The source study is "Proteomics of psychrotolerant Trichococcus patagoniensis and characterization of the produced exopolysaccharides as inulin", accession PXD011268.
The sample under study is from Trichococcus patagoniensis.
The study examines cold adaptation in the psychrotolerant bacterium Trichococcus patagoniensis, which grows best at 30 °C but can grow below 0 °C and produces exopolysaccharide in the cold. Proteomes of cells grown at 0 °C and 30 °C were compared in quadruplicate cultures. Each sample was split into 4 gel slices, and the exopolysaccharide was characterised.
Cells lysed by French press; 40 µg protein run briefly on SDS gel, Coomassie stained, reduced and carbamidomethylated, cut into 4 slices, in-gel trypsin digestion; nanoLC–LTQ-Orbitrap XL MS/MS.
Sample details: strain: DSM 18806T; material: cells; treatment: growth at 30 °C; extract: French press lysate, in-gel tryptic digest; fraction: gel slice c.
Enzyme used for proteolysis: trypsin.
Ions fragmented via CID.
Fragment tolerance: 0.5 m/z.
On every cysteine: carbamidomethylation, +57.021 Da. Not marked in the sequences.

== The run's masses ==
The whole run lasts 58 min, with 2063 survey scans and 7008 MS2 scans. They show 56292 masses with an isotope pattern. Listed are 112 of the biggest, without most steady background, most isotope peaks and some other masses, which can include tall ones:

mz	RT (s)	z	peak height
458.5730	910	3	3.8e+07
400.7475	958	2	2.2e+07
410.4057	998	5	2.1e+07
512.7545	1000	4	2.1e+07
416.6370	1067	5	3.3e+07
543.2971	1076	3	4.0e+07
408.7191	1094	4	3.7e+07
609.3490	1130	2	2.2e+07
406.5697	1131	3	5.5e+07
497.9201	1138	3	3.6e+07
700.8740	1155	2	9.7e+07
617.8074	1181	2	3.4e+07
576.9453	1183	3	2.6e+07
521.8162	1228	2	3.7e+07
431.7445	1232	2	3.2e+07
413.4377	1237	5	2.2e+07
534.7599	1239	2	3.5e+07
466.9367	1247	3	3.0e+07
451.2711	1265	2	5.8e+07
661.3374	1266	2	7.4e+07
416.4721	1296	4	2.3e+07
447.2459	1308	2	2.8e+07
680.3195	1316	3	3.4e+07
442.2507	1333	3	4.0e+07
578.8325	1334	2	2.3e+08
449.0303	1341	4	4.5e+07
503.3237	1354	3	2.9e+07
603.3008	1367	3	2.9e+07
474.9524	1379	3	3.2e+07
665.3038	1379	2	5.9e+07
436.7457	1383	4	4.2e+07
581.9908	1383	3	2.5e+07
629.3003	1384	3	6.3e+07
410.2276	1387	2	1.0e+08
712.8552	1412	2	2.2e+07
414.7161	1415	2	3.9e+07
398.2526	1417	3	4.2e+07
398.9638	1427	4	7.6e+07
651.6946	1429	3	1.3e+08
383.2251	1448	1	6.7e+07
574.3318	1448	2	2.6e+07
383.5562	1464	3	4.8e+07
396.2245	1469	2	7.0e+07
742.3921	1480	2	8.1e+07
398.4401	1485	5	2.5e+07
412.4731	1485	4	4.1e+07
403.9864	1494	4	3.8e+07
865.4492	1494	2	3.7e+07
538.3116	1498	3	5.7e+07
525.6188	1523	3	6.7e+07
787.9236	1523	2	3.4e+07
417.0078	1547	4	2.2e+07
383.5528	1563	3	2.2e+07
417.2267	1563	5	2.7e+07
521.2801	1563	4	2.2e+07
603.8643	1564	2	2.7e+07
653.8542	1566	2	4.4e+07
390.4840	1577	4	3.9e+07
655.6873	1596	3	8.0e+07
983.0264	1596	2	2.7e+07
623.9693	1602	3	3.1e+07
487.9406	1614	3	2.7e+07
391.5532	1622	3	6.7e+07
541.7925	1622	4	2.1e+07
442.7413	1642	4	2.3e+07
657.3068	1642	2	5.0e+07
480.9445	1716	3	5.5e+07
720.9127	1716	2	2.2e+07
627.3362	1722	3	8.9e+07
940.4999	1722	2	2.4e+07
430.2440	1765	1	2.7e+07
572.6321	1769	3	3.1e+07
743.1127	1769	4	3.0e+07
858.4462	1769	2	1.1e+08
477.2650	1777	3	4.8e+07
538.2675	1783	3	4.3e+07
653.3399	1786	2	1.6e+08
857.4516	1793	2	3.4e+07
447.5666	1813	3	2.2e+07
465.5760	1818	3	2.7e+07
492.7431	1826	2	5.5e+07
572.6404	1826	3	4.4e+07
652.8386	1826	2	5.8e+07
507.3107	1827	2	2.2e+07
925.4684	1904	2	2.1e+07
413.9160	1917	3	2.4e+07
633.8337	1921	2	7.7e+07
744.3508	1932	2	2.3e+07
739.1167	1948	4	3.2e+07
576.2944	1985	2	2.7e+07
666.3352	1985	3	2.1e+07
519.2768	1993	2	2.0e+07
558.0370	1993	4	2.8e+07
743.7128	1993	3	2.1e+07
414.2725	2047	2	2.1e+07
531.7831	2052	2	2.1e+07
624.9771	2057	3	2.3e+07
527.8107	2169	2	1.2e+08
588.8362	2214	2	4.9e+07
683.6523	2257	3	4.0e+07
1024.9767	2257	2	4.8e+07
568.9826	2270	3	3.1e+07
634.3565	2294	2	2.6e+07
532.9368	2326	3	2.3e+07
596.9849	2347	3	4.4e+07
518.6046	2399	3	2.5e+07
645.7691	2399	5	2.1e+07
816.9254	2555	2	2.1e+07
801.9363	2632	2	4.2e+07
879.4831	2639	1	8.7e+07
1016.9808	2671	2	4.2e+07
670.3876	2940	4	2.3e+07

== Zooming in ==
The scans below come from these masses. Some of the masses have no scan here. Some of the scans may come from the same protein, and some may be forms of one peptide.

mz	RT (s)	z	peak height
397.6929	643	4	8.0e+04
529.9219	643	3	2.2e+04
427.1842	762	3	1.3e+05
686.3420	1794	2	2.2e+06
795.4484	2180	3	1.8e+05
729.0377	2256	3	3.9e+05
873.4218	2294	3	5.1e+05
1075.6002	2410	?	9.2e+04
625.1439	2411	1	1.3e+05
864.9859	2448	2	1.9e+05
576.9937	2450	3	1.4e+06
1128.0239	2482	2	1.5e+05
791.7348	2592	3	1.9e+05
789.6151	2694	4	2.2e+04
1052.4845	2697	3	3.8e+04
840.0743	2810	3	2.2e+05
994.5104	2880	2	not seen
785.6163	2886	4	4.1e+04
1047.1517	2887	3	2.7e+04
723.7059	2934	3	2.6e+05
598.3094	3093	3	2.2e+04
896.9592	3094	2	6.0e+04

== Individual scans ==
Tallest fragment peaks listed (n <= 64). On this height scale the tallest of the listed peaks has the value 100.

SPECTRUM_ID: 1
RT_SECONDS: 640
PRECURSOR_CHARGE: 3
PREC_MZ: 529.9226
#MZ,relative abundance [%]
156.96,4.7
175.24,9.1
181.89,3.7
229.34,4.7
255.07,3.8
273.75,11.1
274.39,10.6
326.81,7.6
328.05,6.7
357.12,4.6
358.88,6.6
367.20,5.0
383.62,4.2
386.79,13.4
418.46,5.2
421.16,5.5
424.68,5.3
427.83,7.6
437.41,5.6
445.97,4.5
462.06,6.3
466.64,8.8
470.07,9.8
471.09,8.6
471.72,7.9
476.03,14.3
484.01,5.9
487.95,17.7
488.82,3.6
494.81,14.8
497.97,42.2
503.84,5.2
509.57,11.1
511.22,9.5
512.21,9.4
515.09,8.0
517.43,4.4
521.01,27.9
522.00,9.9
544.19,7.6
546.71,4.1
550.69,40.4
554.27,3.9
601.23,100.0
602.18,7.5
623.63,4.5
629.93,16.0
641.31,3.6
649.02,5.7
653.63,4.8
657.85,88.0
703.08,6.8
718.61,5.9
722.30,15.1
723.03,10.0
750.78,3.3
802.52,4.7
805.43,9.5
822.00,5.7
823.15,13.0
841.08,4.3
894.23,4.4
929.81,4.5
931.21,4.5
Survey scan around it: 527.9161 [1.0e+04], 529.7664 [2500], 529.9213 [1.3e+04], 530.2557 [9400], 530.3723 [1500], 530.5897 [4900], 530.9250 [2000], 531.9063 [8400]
Peak identities:
y9 2+ 550.69
y10 2+ 601.23
y11 2+ 657.85
y12 2+ 722.30
y13 2+ 750.78
b4 386.79
b5 487.95
b5-H2O 470.07
b3 or y4 2+ 273.75
b5 M+1 488.82
Match: SGEITPEEAQHHPR
Confidence: confident
Protein: protein-serine/threonine phosphatase (C8U37_101262, A0A2T5IRH3)

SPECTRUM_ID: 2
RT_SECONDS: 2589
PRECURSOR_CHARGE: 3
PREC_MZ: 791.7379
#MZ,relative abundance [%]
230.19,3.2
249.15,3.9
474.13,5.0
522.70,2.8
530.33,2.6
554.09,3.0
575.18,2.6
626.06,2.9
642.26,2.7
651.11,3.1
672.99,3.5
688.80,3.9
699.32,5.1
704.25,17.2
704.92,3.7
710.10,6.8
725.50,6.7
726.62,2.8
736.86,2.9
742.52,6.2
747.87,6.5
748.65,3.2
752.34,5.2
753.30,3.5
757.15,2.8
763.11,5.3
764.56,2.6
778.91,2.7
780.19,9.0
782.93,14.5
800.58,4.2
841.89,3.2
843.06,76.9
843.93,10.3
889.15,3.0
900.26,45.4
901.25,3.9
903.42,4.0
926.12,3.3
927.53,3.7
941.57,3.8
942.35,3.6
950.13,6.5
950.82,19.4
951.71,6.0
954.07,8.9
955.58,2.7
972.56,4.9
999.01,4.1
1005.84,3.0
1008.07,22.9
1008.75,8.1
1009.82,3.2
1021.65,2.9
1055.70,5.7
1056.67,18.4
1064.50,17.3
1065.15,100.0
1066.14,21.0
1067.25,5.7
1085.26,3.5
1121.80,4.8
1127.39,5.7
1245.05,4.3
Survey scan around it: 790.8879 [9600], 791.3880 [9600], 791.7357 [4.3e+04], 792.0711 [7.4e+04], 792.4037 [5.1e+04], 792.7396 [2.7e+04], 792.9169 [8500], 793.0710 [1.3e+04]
Peak identities:
y9 927.53
y15 2+ 843.06
y16 2+ 900.26
y17 2+ 950.82
y18 2+ 1008.07
y19 2+ 1065.15
y20 2+ 1121.80
b4 474.13
b5 575.18
b13 2+ 752.34
Match: MINDTNPDFVWIGLGAPKQEK
Confidence: probable
Protein: N-acetylglucosaminyldiphosphoundecaprenol N-acetyl-beta-D-mannosaminyltransferase (C8U37_10236, A0A2T5IQ26)

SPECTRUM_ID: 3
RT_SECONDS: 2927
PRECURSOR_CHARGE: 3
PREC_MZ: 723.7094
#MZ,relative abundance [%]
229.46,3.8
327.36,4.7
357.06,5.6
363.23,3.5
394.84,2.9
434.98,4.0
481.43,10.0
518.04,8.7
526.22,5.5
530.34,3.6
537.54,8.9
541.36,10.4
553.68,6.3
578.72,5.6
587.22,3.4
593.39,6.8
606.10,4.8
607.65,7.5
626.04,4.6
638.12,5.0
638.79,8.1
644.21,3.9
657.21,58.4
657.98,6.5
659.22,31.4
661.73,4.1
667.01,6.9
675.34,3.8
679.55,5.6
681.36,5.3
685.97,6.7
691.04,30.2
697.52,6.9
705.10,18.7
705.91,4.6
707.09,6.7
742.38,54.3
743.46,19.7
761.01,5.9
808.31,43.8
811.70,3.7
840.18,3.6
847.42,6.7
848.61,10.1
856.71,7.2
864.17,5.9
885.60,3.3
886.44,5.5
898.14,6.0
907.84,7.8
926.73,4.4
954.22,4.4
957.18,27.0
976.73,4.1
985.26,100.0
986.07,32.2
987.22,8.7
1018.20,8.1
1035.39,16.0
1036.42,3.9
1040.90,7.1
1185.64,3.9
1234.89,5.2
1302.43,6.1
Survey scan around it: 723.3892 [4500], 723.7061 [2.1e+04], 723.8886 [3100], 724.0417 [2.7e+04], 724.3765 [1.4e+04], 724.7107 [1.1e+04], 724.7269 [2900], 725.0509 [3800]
Peak identities:
y13 2+ 742.38
y14 2+ 808.31
y18 2+ 985.26
y18 3+ 657.21
y19 2+ 1035.39
y19 3+ 691.04
y12-H2O 2+ 705.10
Match: VTGPSLMGEIFNISAEKGYR
Confidence: probable
Protein: N-acetylglucosaminyldiphosphoundecaprenol N-acetyl-beta-D-mannosaminyltransferase (C8U37_10236, A0A2T5IQ26)

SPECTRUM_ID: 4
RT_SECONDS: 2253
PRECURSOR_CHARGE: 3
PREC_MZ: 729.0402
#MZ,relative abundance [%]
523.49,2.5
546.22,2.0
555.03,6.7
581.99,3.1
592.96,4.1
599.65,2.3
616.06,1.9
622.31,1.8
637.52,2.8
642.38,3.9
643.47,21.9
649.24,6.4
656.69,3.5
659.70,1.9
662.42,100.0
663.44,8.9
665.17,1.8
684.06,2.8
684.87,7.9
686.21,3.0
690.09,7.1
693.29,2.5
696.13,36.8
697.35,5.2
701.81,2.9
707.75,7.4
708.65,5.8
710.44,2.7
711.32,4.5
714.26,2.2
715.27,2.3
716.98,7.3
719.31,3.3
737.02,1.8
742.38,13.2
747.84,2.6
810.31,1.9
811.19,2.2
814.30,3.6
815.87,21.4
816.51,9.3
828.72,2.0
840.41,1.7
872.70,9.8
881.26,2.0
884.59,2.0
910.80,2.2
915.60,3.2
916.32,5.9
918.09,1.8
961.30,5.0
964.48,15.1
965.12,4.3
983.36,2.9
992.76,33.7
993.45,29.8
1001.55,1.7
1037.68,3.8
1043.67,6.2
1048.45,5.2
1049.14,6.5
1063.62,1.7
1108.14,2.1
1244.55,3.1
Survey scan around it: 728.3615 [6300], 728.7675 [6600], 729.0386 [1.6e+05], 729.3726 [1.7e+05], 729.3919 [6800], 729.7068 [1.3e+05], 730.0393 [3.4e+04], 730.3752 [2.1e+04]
Relative to scan 3, this peptide measures about 15.99 Da heavier. The peaks in common include that scan's y13 2+. Moved by the same mass, divided by the ion's charge: scan 3's y14 2+ to 815.87, y18 3+ to 662.42, y19 2+ to 1043.67, y19 3+ to 696.13.
Peak identities:
y9 1037.68
y10 2+ 592.96
y13 2+ 742.38
y14 2+ 815.87
y15 2+ 872.70
y17 2+ 964.48
y17 3+ 643.47
y18 2+ 992.76
y18 3+ 662.42
y19 2+ 1043.67
y19 3+ 696.13
b10 1001.55
Match: VTGPSLM[+15.9949]GEIFNISAEKGYR
Confidence: confident
Protein: N-acetylglucosaminyldiphosphoundecaprenol N-acetyl-beta-D-mannosaminyltransferase (C8U37_10236, A0A2T5IQ26)

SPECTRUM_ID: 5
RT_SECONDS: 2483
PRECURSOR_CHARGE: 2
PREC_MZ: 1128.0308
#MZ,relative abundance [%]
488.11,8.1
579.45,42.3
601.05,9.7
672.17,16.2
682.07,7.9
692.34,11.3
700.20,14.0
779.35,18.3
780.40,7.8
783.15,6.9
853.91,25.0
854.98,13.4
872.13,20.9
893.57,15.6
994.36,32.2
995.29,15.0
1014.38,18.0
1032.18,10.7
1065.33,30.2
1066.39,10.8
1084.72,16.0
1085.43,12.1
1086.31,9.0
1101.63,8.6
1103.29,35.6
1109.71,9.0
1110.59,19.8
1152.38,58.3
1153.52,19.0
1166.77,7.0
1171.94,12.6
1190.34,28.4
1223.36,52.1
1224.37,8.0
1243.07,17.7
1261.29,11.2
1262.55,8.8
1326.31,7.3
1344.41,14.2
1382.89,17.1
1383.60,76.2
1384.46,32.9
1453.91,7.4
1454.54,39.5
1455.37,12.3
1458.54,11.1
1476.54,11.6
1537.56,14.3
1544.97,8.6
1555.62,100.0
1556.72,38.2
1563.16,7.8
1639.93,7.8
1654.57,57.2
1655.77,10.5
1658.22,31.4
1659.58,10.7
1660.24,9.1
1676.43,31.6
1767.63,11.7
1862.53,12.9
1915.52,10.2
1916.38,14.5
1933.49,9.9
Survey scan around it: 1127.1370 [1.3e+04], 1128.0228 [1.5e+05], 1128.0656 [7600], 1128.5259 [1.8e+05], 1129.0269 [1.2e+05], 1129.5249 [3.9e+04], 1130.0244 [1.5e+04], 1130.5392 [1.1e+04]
Peak identities:
y5 579.45
y7 779.35
y9 994.36
y10 1065.33
y11 1152.38
y12 1223.36
y13 1383.60
y14 1454.54
y15 1555.62
y16 1654.57
y17 1767.63
b5 488.11
b6 601.05
b7 700.20
b9 872.13
b10 1032.18
b11 1103.29
b12 1190.34
b13 1261.29
b15 1476.54
b17 1676.43
b19 1862.53
b20 1933.49
y15-H2O 1537.56
b7-H2O 682.07
b8-H2O 783.15
b10-H2O 1014.38
b11-H2O 1085.43
b14-H2O 1344.41
b15-H2O 1458.54
b17-NH3 1659.58
a7 672.17
y6 or y13 2+ 692.34
y7 M+1 780.40
y9 M+1 995.29
y10 M+1 1066.39
b11-H2O M+1 1086.31
y11 M+1 1153.52
y12 M+1 1224.37
y13 M+1 1384.46
y14 M+1 1455.37
y15 M+1 1556.72
y16 M+1 1655.77
Match: GPSMDIVTACASATNSIGEAFR
Confidence: confident
Protein: 3-oxoacyl-[acyl-carrier-protein] synthase 2 (C8U37_10974, A0A2T5IKG9)

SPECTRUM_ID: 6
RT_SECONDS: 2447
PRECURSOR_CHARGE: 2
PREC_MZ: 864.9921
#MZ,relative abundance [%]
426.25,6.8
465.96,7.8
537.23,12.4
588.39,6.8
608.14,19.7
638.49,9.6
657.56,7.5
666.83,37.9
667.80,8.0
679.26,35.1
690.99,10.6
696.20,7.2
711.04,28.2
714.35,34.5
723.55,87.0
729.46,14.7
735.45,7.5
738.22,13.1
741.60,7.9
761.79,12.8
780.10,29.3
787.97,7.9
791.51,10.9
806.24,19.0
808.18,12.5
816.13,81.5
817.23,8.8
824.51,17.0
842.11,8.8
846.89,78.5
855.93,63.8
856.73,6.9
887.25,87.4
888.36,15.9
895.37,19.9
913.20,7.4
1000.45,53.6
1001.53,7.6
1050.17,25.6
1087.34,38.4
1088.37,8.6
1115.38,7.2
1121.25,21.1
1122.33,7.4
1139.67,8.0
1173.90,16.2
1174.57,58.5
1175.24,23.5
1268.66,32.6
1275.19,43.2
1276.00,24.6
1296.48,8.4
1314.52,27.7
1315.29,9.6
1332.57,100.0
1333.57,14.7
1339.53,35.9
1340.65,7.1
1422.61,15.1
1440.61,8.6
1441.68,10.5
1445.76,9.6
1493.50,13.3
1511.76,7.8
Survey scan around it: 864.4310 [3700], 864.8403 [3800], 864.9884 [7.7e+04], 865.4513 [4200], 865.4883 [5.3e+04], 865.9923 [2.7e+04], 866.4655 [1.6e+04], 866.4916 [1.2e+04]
Peak identities:
y6 608.14
y7 679.26
y8 816.13
y9 887.25
y10 1000.45
y11 1087.34
y12 1174.57
y13 1275.19
y13 2+ 638.49
y14 1332.57
y14 2+ 666.83
y15 1445.76
y15 2+ 723.55
y16 2+ 780.10
y17 2+ 808.18
b8 729.46
b9 842.11
b10 913.20
b11 1050.17
b12 1121.25
b13 1268.66
b14 1339.53
b15 1440.61
b16 1511.76
y14-H2O 1314.52
y14-H2O 2+ 657.56
b6-H2O 537.23
b8-H2O 711.04
b10-H2O 895.37
b15-H2O 1422.61
b16-H2O 1493.50
a5 426.25
precursor-H2O 2+ 855.93
y8 M+1 817.23
y9 M+1 888.36
y10 M+1 1001.53
y11 M+1 1088.37
b12 M+1 1122.33
y13 M+1 1276.00
y14 M+1 1333.57
b14 M+1 1340.65
Match: LGIIGTSSIAHAFATAAK
Confidence: confident
Protein: Putative dehydrogenase (C8U37_11045, A0A2T5IJY0)

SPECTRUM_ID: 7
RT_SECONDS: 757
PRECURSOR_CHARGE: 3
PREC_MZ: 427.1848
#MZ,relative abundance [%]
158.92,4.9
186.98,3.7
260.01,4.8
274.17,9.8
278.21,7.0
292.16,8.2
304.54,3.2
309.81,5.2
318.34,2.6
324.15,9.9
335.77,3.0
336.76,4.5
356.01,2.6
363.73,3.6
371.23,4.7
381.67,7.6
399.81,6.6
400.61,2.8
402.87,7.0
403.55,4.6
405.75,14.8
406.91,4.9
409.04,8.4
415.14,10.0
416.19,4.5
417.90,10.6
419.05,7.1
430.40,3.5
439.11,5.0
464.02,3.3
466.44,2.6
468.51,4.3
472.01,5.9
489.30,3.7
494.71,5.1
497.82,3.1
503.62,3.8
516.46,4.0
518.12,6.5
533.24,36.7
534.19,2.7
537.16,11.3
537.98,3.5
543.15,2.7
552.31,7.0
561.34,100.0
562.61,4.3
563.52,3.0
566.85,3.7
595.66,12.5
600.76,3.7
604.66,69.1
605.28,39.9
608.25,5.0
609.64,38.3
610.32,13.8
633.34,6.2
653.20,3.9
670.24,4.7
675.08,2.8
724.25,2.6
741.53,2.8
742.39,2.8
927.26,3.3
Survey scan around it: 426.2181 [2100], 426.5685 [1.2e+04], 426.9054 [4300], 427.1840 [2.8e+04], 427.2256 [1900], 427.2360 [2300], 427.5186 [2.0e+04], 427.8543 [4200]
Peak identities:
y2 274.17
y4 518.12
y5 633.34
y7 927.26
y9 2+ 561.34
y10 2+ 604.66
b2 158.92
b6 2+ 324.15
b8 2+ 439.11
y10-H2O 2+ 595.66
Match: ASGHFM[+15.9949]DDEVR
Confidence: confident
Protein: Putative dehydrogenase (C8U37_11045, A0A2T5IJY0)

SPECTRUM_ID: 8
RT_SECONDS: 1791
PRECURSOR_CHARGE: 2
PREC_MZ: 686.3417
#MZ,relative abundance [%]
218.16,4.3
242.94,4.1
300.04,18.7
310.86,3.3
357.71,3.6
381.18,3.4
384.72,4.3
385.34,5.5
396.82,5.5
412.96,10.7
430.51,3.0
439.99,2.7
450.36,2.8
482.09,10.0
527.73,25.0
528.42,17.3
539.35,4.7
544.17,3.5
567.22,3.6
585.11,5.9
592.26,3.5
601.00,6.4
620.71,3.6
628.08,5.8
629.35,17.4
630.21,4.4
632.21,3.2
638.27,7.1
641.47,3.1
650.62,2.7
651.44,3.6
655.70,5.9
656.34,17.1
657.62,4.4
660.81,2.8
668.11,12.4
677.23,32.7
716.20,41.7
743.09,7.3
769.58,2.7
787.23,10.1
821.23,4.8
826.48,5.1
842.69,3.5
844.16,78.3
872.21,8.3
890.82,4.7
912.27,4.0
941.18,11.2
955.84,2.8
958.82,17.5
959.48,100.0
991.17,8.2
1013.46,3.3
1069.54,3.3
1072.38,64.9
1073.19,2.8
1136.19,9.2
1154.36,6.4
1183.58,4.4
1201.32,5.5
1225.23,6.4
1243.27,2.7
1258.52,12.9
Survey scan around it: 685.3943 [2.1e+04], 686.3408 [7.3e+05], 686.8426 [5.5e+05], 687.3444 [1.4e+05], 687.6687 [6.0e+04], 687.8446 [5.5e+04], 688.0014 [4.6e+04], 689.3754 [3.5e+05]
Peak identities:
y2 218.16
y3 381.18
y4 482.09
y5 629.35
y6 716.20
y7 787.23
y8 844.16
y9 959.48
y10 1072.38
y11 1201.32
y12 1258.52
b3 300.04
b4 412.96
b6 585.11
b7 656.34
b8 743.09
b10 991.17
b11 1154.36
b12 1225.23
y9-H2O 941.18
b6-H2O 567.22
b7-H2O 638.27
b9-H2O 872.21
b11-H2O 1136.19
precursor-H2O 2+ 677.23
y5 M+1 630.21
y10 M+1 1073.19
Match: LGEIDGASFTYAK
Confidence: confident
Protein: Putative dehydrogenase (C8U37_11045, A0A2T5IJY0)

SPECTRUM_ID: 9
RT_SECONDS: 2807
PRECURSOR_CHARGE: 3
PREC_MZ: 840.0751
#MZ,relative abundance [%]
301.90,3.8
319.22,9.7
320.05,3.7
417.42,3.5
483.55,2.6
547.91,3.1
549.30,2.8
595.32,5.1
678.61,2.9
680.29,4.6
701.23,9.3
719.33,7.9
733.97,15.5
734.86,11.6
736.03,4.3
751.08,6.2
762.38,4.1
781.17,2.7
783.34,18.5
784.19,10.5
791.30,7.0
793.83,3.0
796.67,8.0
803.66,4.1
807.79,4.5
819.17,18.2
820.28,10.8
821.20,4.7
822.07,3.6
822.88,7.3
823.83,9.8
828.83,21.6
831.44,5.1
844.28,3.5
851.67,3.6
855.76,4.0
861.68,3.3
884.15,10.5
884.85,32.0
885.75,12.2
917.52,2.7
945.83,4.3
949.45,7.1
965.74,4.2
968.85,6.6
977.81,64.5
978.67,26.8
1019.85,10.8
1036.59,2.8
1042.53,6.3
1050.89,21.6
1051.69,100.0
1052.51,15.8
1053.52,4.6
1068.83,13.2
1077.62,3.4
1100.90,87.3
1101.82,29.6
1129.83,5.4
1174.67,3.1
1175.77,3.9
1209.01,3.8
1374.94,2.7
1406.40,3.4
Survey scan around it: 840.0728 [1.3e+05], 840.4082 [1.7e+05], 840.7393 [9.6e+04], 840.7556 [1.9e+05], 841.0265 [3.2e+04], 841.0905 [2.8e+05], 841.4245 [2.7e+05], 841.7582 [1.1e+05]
Peak identities:
y3 417.42
y16 2+ 884.85
y18 2+ 977.81
y19 2+ 1050.89
y19 3+ 701.23
y20 2+ 1100.90
b3 319.22
b20 2+ 1051.69
b8-NH3 791.30
Match: NGFVM[+15.9949]GEGAGILM[+15.9949]LENLDHALER
Confidence: probable
Protein: 3-oxoacyl-[acyl-carrier-protein] synthase 2 (C8U37_10974, A0A2T5IKG9)

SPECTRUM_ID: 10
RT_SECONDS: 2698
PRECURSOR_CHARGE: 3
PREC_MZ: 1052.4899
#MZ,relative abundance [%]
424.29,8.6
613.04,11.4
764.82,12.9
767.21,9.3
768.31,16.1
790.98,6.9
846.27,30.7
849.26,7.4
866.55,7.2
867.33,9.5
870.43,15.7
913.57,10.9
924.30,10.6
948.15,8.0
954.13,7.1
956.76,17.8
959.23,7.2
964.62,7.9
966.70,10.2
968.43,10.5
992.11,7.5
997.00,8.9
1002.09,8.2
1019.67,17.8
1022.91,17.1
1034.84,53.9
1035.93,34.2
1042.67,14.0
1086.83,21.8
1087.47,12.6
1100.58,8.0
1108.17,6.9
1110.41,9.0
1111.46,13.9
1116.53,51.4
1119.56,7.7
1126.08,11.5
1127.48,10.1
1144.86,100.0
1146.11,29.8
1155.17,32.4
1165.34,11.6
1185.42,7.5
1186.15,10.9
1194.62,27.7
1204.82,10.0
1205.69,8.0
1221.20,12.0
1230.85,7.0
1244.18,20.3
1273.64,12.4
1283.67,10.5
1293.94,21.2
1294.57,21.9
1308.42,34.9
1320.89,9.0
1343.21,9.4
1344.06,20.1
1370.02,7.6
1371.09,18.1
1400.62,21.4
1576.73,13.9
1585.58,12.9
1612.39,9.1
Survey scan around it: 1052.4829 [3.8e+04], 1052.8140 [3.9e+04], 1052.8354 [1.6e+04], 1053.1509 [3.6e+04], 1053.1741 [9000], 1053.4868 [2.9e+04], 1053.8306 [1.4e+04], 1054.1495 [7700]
Peak identities:
y10 846.27
y13 1165.34
y19 2+ 956.76
y21 2+ 1034.84
y22 2+ 1116.53
y23 2+ 1144.86
y24 2+ 1194.62
y25 2+ 1244.18
y26 2+ 1308.42
y27 2+ 1344.06
y28 2+ 1400.62
b8 768.31
b9 867.33
b10 924.30
b11 1087.47
b22 2+ 1155.17
y24-H2O 2+ 1185.42
b9-H2O 849.26
b12-NH3 1127.48
Match: GANILAEVVGYGVTCDAYHM[+15.9949]TAPSADGSGAGK
Confidence: probable
Protein: 3-oxoacyl-[acyl-carrier-protein] synthase 2 (C8U37_10974, A0A2T5IKG9)

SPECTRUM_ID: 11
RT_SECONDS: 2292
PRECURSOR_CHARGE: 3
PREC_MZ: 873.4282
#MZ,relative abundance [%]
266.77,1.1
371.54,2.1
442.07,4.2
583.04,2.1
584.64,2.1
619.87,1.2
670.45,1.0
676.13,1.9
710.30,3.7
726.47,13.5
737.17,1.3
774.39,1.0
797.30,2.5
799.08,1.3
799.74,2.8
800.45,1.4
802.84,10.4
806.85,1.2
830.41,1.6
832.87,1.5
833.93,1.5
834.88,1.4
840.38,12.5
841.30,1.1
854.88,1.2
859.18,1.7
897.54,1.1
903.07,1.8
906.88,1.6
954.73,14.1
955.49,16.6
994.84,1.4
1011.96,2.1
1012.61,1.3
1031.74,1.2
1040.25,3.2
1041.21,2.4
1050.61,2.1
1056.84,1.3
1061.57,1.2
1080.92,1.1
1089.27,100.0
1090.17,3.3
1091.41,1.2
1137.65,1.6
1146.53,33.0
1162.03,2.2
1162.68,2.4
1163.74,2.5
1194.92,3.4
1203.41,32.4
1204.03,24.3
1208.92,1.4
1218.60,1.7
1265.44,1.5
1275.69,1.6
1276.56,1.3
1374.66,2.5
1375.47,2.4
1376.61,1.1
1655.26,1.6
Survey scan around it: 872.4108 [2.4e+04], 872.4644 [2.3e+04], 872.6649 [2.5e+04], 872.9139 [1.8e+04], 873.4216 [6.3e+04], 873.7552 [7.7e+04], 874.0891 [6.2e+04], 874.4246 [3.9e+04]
Peak identities:
y15 2+ 954.73
y16 2+ 1011.96
y18 2+ 1089.27
y18 3+ 726.47
y19 2+ 1146.53
y20 2+ 1203.41
y20 3+ 802.84
b4 442.07
b7 710.30
Match: VLNDPGNPDTIEDYERWTQISR
Confidence: probable
Protein: Putative dehydrogenase (C8U37_11045, A0A2T5IJY0)

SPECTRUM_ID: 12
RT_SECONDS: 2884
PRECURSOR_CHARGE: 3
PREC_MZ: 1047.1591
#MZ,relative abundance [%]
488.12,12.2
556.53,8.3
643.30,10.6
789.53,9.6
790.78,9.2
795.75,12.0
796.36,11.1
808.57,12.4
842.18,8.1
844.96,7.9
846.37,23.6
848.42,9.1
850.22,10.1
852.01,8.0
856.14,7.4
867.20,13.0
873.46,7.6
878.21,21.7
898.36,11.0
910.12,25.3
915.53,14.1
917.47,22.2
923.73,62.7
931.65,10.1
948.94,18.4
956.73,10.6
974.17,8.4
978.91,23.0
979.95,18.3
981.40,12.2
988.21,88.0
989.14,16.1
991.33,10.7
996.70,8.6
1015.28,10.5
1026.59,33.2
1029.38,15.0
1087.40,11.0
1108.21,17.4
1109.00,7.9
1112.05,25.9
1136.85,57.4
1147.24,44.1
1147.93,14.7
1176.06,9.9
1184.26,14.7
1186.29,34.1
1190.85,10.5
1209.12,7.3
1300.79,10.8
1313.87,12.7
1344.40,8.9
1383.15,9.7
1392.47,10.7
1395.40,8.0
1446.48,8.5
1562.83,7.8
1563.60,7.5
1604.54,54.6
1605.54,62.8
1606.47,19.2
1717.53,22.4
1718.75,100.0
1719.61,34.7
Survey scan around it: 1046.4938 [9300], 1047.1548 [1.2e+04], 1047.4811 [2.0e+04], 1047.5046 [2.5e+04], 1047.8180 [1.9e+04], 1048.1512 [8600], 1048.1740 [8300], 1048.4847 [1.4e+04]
Relative to scan 10, the neutral mass is about 15.99 Da lighter. Recurring here: scan 10's b11 and y10. Moved by the same mass, divided by the ion's charge: scan 10's b22 2+ to 1147.24, y19 2+ to 948.94, y21 2+ to 1026.59, y23 2+ to 1136.85, y24 2+ to 1186.29.
Peak identities:
y10 846.37
y11 917.47
y18 2+ 898.36
y19 2+ 948.94
y21 2+ 1026.59
y23 2+ 1136.85
y24 2+ 1186.29
y26 2+ 1300.79
y28 2+ 1392.47
b11 1087.40
b21 2+ 1112.05
b22 2+ 1147.24
Match: GANILAEVVGYGVTCDAYHMTAPSADGSGAGK
Confidence: probable
Protein: 3-oxoacyl-[acyl-carrier-protein] synthase 2 (C8U37_10974, A0A2T5IKG9)

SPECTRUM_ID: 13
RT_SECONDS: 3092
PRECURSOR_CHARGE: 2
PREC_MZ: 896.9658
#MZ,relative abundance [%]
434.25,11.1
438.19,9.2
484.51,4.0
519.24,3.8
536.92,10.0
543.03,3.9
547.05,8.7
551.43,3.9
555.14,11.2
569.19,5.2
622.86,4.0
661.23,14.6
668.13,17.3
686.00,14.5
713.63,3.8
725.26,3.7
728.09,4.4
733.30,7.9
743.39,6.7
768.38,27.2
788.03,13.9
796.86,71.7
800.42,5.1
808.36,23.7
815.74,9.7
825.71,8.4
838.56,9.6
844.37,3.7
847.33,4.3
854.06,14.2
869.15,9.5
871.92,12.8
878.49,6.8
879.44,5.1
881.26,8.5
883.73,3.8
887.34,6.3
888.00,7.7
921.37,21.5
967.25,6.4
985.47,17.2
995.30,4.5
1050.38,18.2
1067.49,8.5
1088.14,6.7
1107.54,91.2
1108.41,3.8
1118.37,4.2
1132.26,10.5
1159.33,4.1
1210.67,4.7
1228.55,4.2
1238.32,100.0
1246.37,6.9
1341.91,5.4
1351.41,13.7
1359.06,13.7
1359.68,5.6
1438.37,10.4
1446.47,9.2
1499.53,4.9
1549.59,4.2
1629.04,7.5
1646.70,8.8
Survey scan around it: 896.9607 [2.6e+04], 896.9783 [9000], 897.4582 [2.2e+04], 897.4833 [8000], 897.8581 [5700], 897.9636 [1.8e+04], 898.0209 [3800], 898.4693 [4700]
Against scan 4, this peptide measures about 392.18 Da lighter. Moved by the same mass, divided by the ion's charge: scan 4's y17 2+ to 768.38 (y14 2+ here), y18 2+ to 796.86 (y15 2+ here), y19 2+ to 847.33 (y16 2+ here).
Peak identities:
y4 434.25
y5 547.05
y6 661.23
y7 808.36
y8 921.37
y9 1050.38
y10 1107.54
y11 1238.32
y12 1351.41
y13 1438.37
y14 2+ 768.38
y15 2+ 796.86
y16 2+ 847.33
b6 555.14
b7 686.00
b8 743.39
b10 985.47
b11 1132.26
b12 1246.37
b13 1359.68
b14 1446.47
b16 1646.70
b7-H2O 668.13
b8-H2O 725.26
b9-H2O 854.06
b10-H2O 967.25
b12-H2O 1228.55
b15-H2O 1499.53
precursor-H2O 2+ 888.00
y10 M+1 1108.41
Match: VTGPSLMGEIFNISAEK
Confidence: confident
Protein: N-acetylglucosaminyldiphosphoundecaprenol N-acetyl-beta-D-mannosaminyltransferase (C8U37_10236, A0A2T5IQ26)

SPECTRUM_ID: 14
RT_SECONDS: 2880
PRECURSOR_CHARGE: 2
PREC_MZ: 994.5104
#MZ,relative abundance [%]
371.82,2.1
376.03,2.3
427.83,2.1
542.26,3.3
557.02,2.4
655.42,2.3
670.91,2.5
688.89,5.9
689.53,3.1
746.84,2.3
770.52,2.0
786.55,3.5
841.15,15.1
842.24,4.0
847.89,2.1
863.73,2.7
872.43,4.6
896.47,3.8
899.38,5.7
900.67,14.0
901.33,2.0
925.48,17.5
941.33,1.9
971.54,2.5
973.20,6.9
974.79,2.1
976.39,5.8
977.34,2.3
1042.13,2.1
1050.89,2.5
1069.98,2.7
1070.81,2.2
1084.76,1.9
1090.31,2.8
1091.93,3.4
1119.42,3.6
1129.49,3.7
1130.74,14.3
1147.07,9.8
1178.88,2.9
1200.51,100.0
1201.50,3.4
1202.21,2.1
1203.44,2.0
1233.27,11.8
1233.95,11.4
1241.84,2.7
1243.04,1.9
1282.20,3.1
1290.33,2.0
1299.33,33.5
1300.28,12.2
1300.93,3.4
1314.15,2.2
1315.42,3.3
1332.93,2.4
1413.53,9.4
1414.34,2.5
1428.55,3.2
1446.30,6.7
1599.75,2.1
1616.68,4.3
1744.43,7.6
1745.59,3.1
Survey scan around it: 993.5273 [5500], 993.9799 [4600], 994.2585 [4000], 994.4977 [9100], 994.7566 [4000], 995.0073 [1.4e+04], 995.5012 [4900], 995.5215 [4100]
Peak identities:
y4 371.82
y8 841.15
y11 1202.21
y12 1299.33
y13 1413.53
b6 688.89
b10 1147.07
b12 1446.30
b16 1744.43
b5-H2O 557.02
b6-H2O 670.91
b11-H2O 1315.42
y8 M+1 842.24
y12 M+1 1300.28
y13 M+1 1414.34
b16 M+1 1745.59
Match: MINDTNPDFVWIGLGAPK
Confidence: confident
Protein: N-acetylglucosaminyldiphosphoundecaprenol N-acetyl-beta-D-mannosaminyltransferase (C8U37_10236, A0A2T5IQ26)

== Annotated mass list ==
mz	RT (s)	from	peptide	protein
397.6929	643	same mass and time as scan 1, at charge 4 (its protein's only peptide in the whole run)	SGEITPEEAQHHPR	protein-serine/threonine phosphatase (A0A2T5IRH3) (rests on one peptide)
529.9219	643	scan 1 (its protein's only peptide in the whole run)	SGEITPEEAQHHPR	protein-serine/threonine phosphatase (A0A2T5IRH3) (rests on one peptide)
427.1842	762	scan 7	ASGHFM[+15.9949]DDEVR	Putative dehydrogenase (A0A2T5IJY0)
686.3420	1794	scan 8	LGEIDGASFTYAK	Putative dehydrogenase (A0A2T5IJY0)
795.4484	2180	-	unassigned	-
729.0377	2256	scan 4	VTGPSLM[+15.9949]GEIFNISAEKGYR	N-acetylglucosaminyldiphosphoundecaprenol N-acetyl-beta-D-mannosaminyltransferase (A0A2T5IQ26)
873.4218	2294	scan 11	VLNDPGNPDTIEDYERWTQISR	Putative dehydrogenase (A0A2T5IJY0)
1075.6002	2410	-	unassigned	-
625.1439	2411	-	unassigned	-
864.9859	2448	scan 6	LGIIGTSSIAHAFATAAK	Putative dehydrogenase (A0A2T5IJY0)
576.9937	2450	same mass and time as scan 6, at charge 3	LGIIGTSSIAHAFATAAK	Putative dehydrogenase (A0A2T5IJY0)
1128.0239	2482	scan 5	GPSMDIVTACASATNSIGEAFR	3-oxoacyl-[acyl-carrier-protein] synthase 2 (A0A2T5IKG9)
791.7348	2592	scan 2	MINDTNPDFVWIGLGAPKQEK	N-acetylglucosaminyldiphosphoundecaprenol N-acetyl-beta-D-mannosaminyltransferase (A0A2T5IQ26)
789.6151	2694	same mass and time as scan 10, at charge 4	GANILAEVVGYGVTCDAYHM[+15.9949]TAPSADGSGAGK	3-oxoacyl-[acyl-carrier-protein] synthase 2 (A0A2T5IKG9)
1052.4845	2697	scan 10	GANILAEVVGYGVTCDAYHM[+15.9949]TAPSADGSGAGK	3-oxoacyl-[acyl-carrier-protein] synthase 2 (A0A2T5IKG9)
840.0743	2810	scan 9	NGFVM[+15.9949]GEGAGILM[+15.9949]LENLDHALER	3-oxoacyl-[acyl-carrier-protein] synthase 2 (A0A2T5IKG9)
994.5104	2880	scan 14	MINDTNPDFVWIGLGAPK	N-acetylglucosaminyldiphosphoundecaprenol N-acetyl-beta-D-mannosaminyltransferase (A0A2T5IQ26)
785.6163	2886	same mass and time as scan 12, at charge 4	GANILAEVVGYGVTCDAYHMTAPSADGSGAGK	3-oxoacyl-[acyl-carrier-protein] synthase 2 (A0A2T5IKG9)
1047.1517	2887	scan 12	GANILAEVVGYGVTCDAYHMTAPSADGSGAGK	3-oxoacyl-[acyl-carrier-protein] synthase 2 (A0A2T5IKG9)
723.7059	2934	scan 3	VTGPSLMGEIFNISAEKGYR	N-acetylglucosaminyldiphosphoundecaprenol N-acetyl-beta-D-mannosaminyltransferase (A0A2T5IQ26)
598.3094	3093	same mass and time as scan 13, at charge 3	VTGPSLMGEIFNISAEK	N-acetylglucosaminyldiphosphoundecaprenol N-acetyl-beta-D-mannosaminyltransferase (A0A2T5IQ26)
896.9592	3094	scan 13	VTGPSLMGEIFNISAEK	N-acetylglucosaminyldiphosphoundecaprenol N-acetyl-beta-D-mannosaminyltransferase (A0A2T5IQ26)

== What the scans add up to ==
- Scans 2, 3, 4, 13 and 14: 4 peptides of N-acetylglucosaminyldiphosphoundecaprenol N-acetyl-beta-D-mannosaminyltransferase (C8U37_10236, A0A2T5IQ26). These scans cover residues 120-139 and 188-208 of its 279 residues.
- Scans 5, 9, 10 and 12: 3 peptides of 3-oxoacyl-[acyl-carrier-protein] synthase 2 (C8U37_10974, A0A2T5IKG9). These scans cover residues 153-174 and 225-279 of its 411 residues.
- Scans 6, 7, 8 and 11: 4 peptides of Putative dehydrogenase (C8U37_11045, A0A2T5IJY0). These scans cover residues 4-21, 139-151, 275-285 and 290-311 of its 331 residues.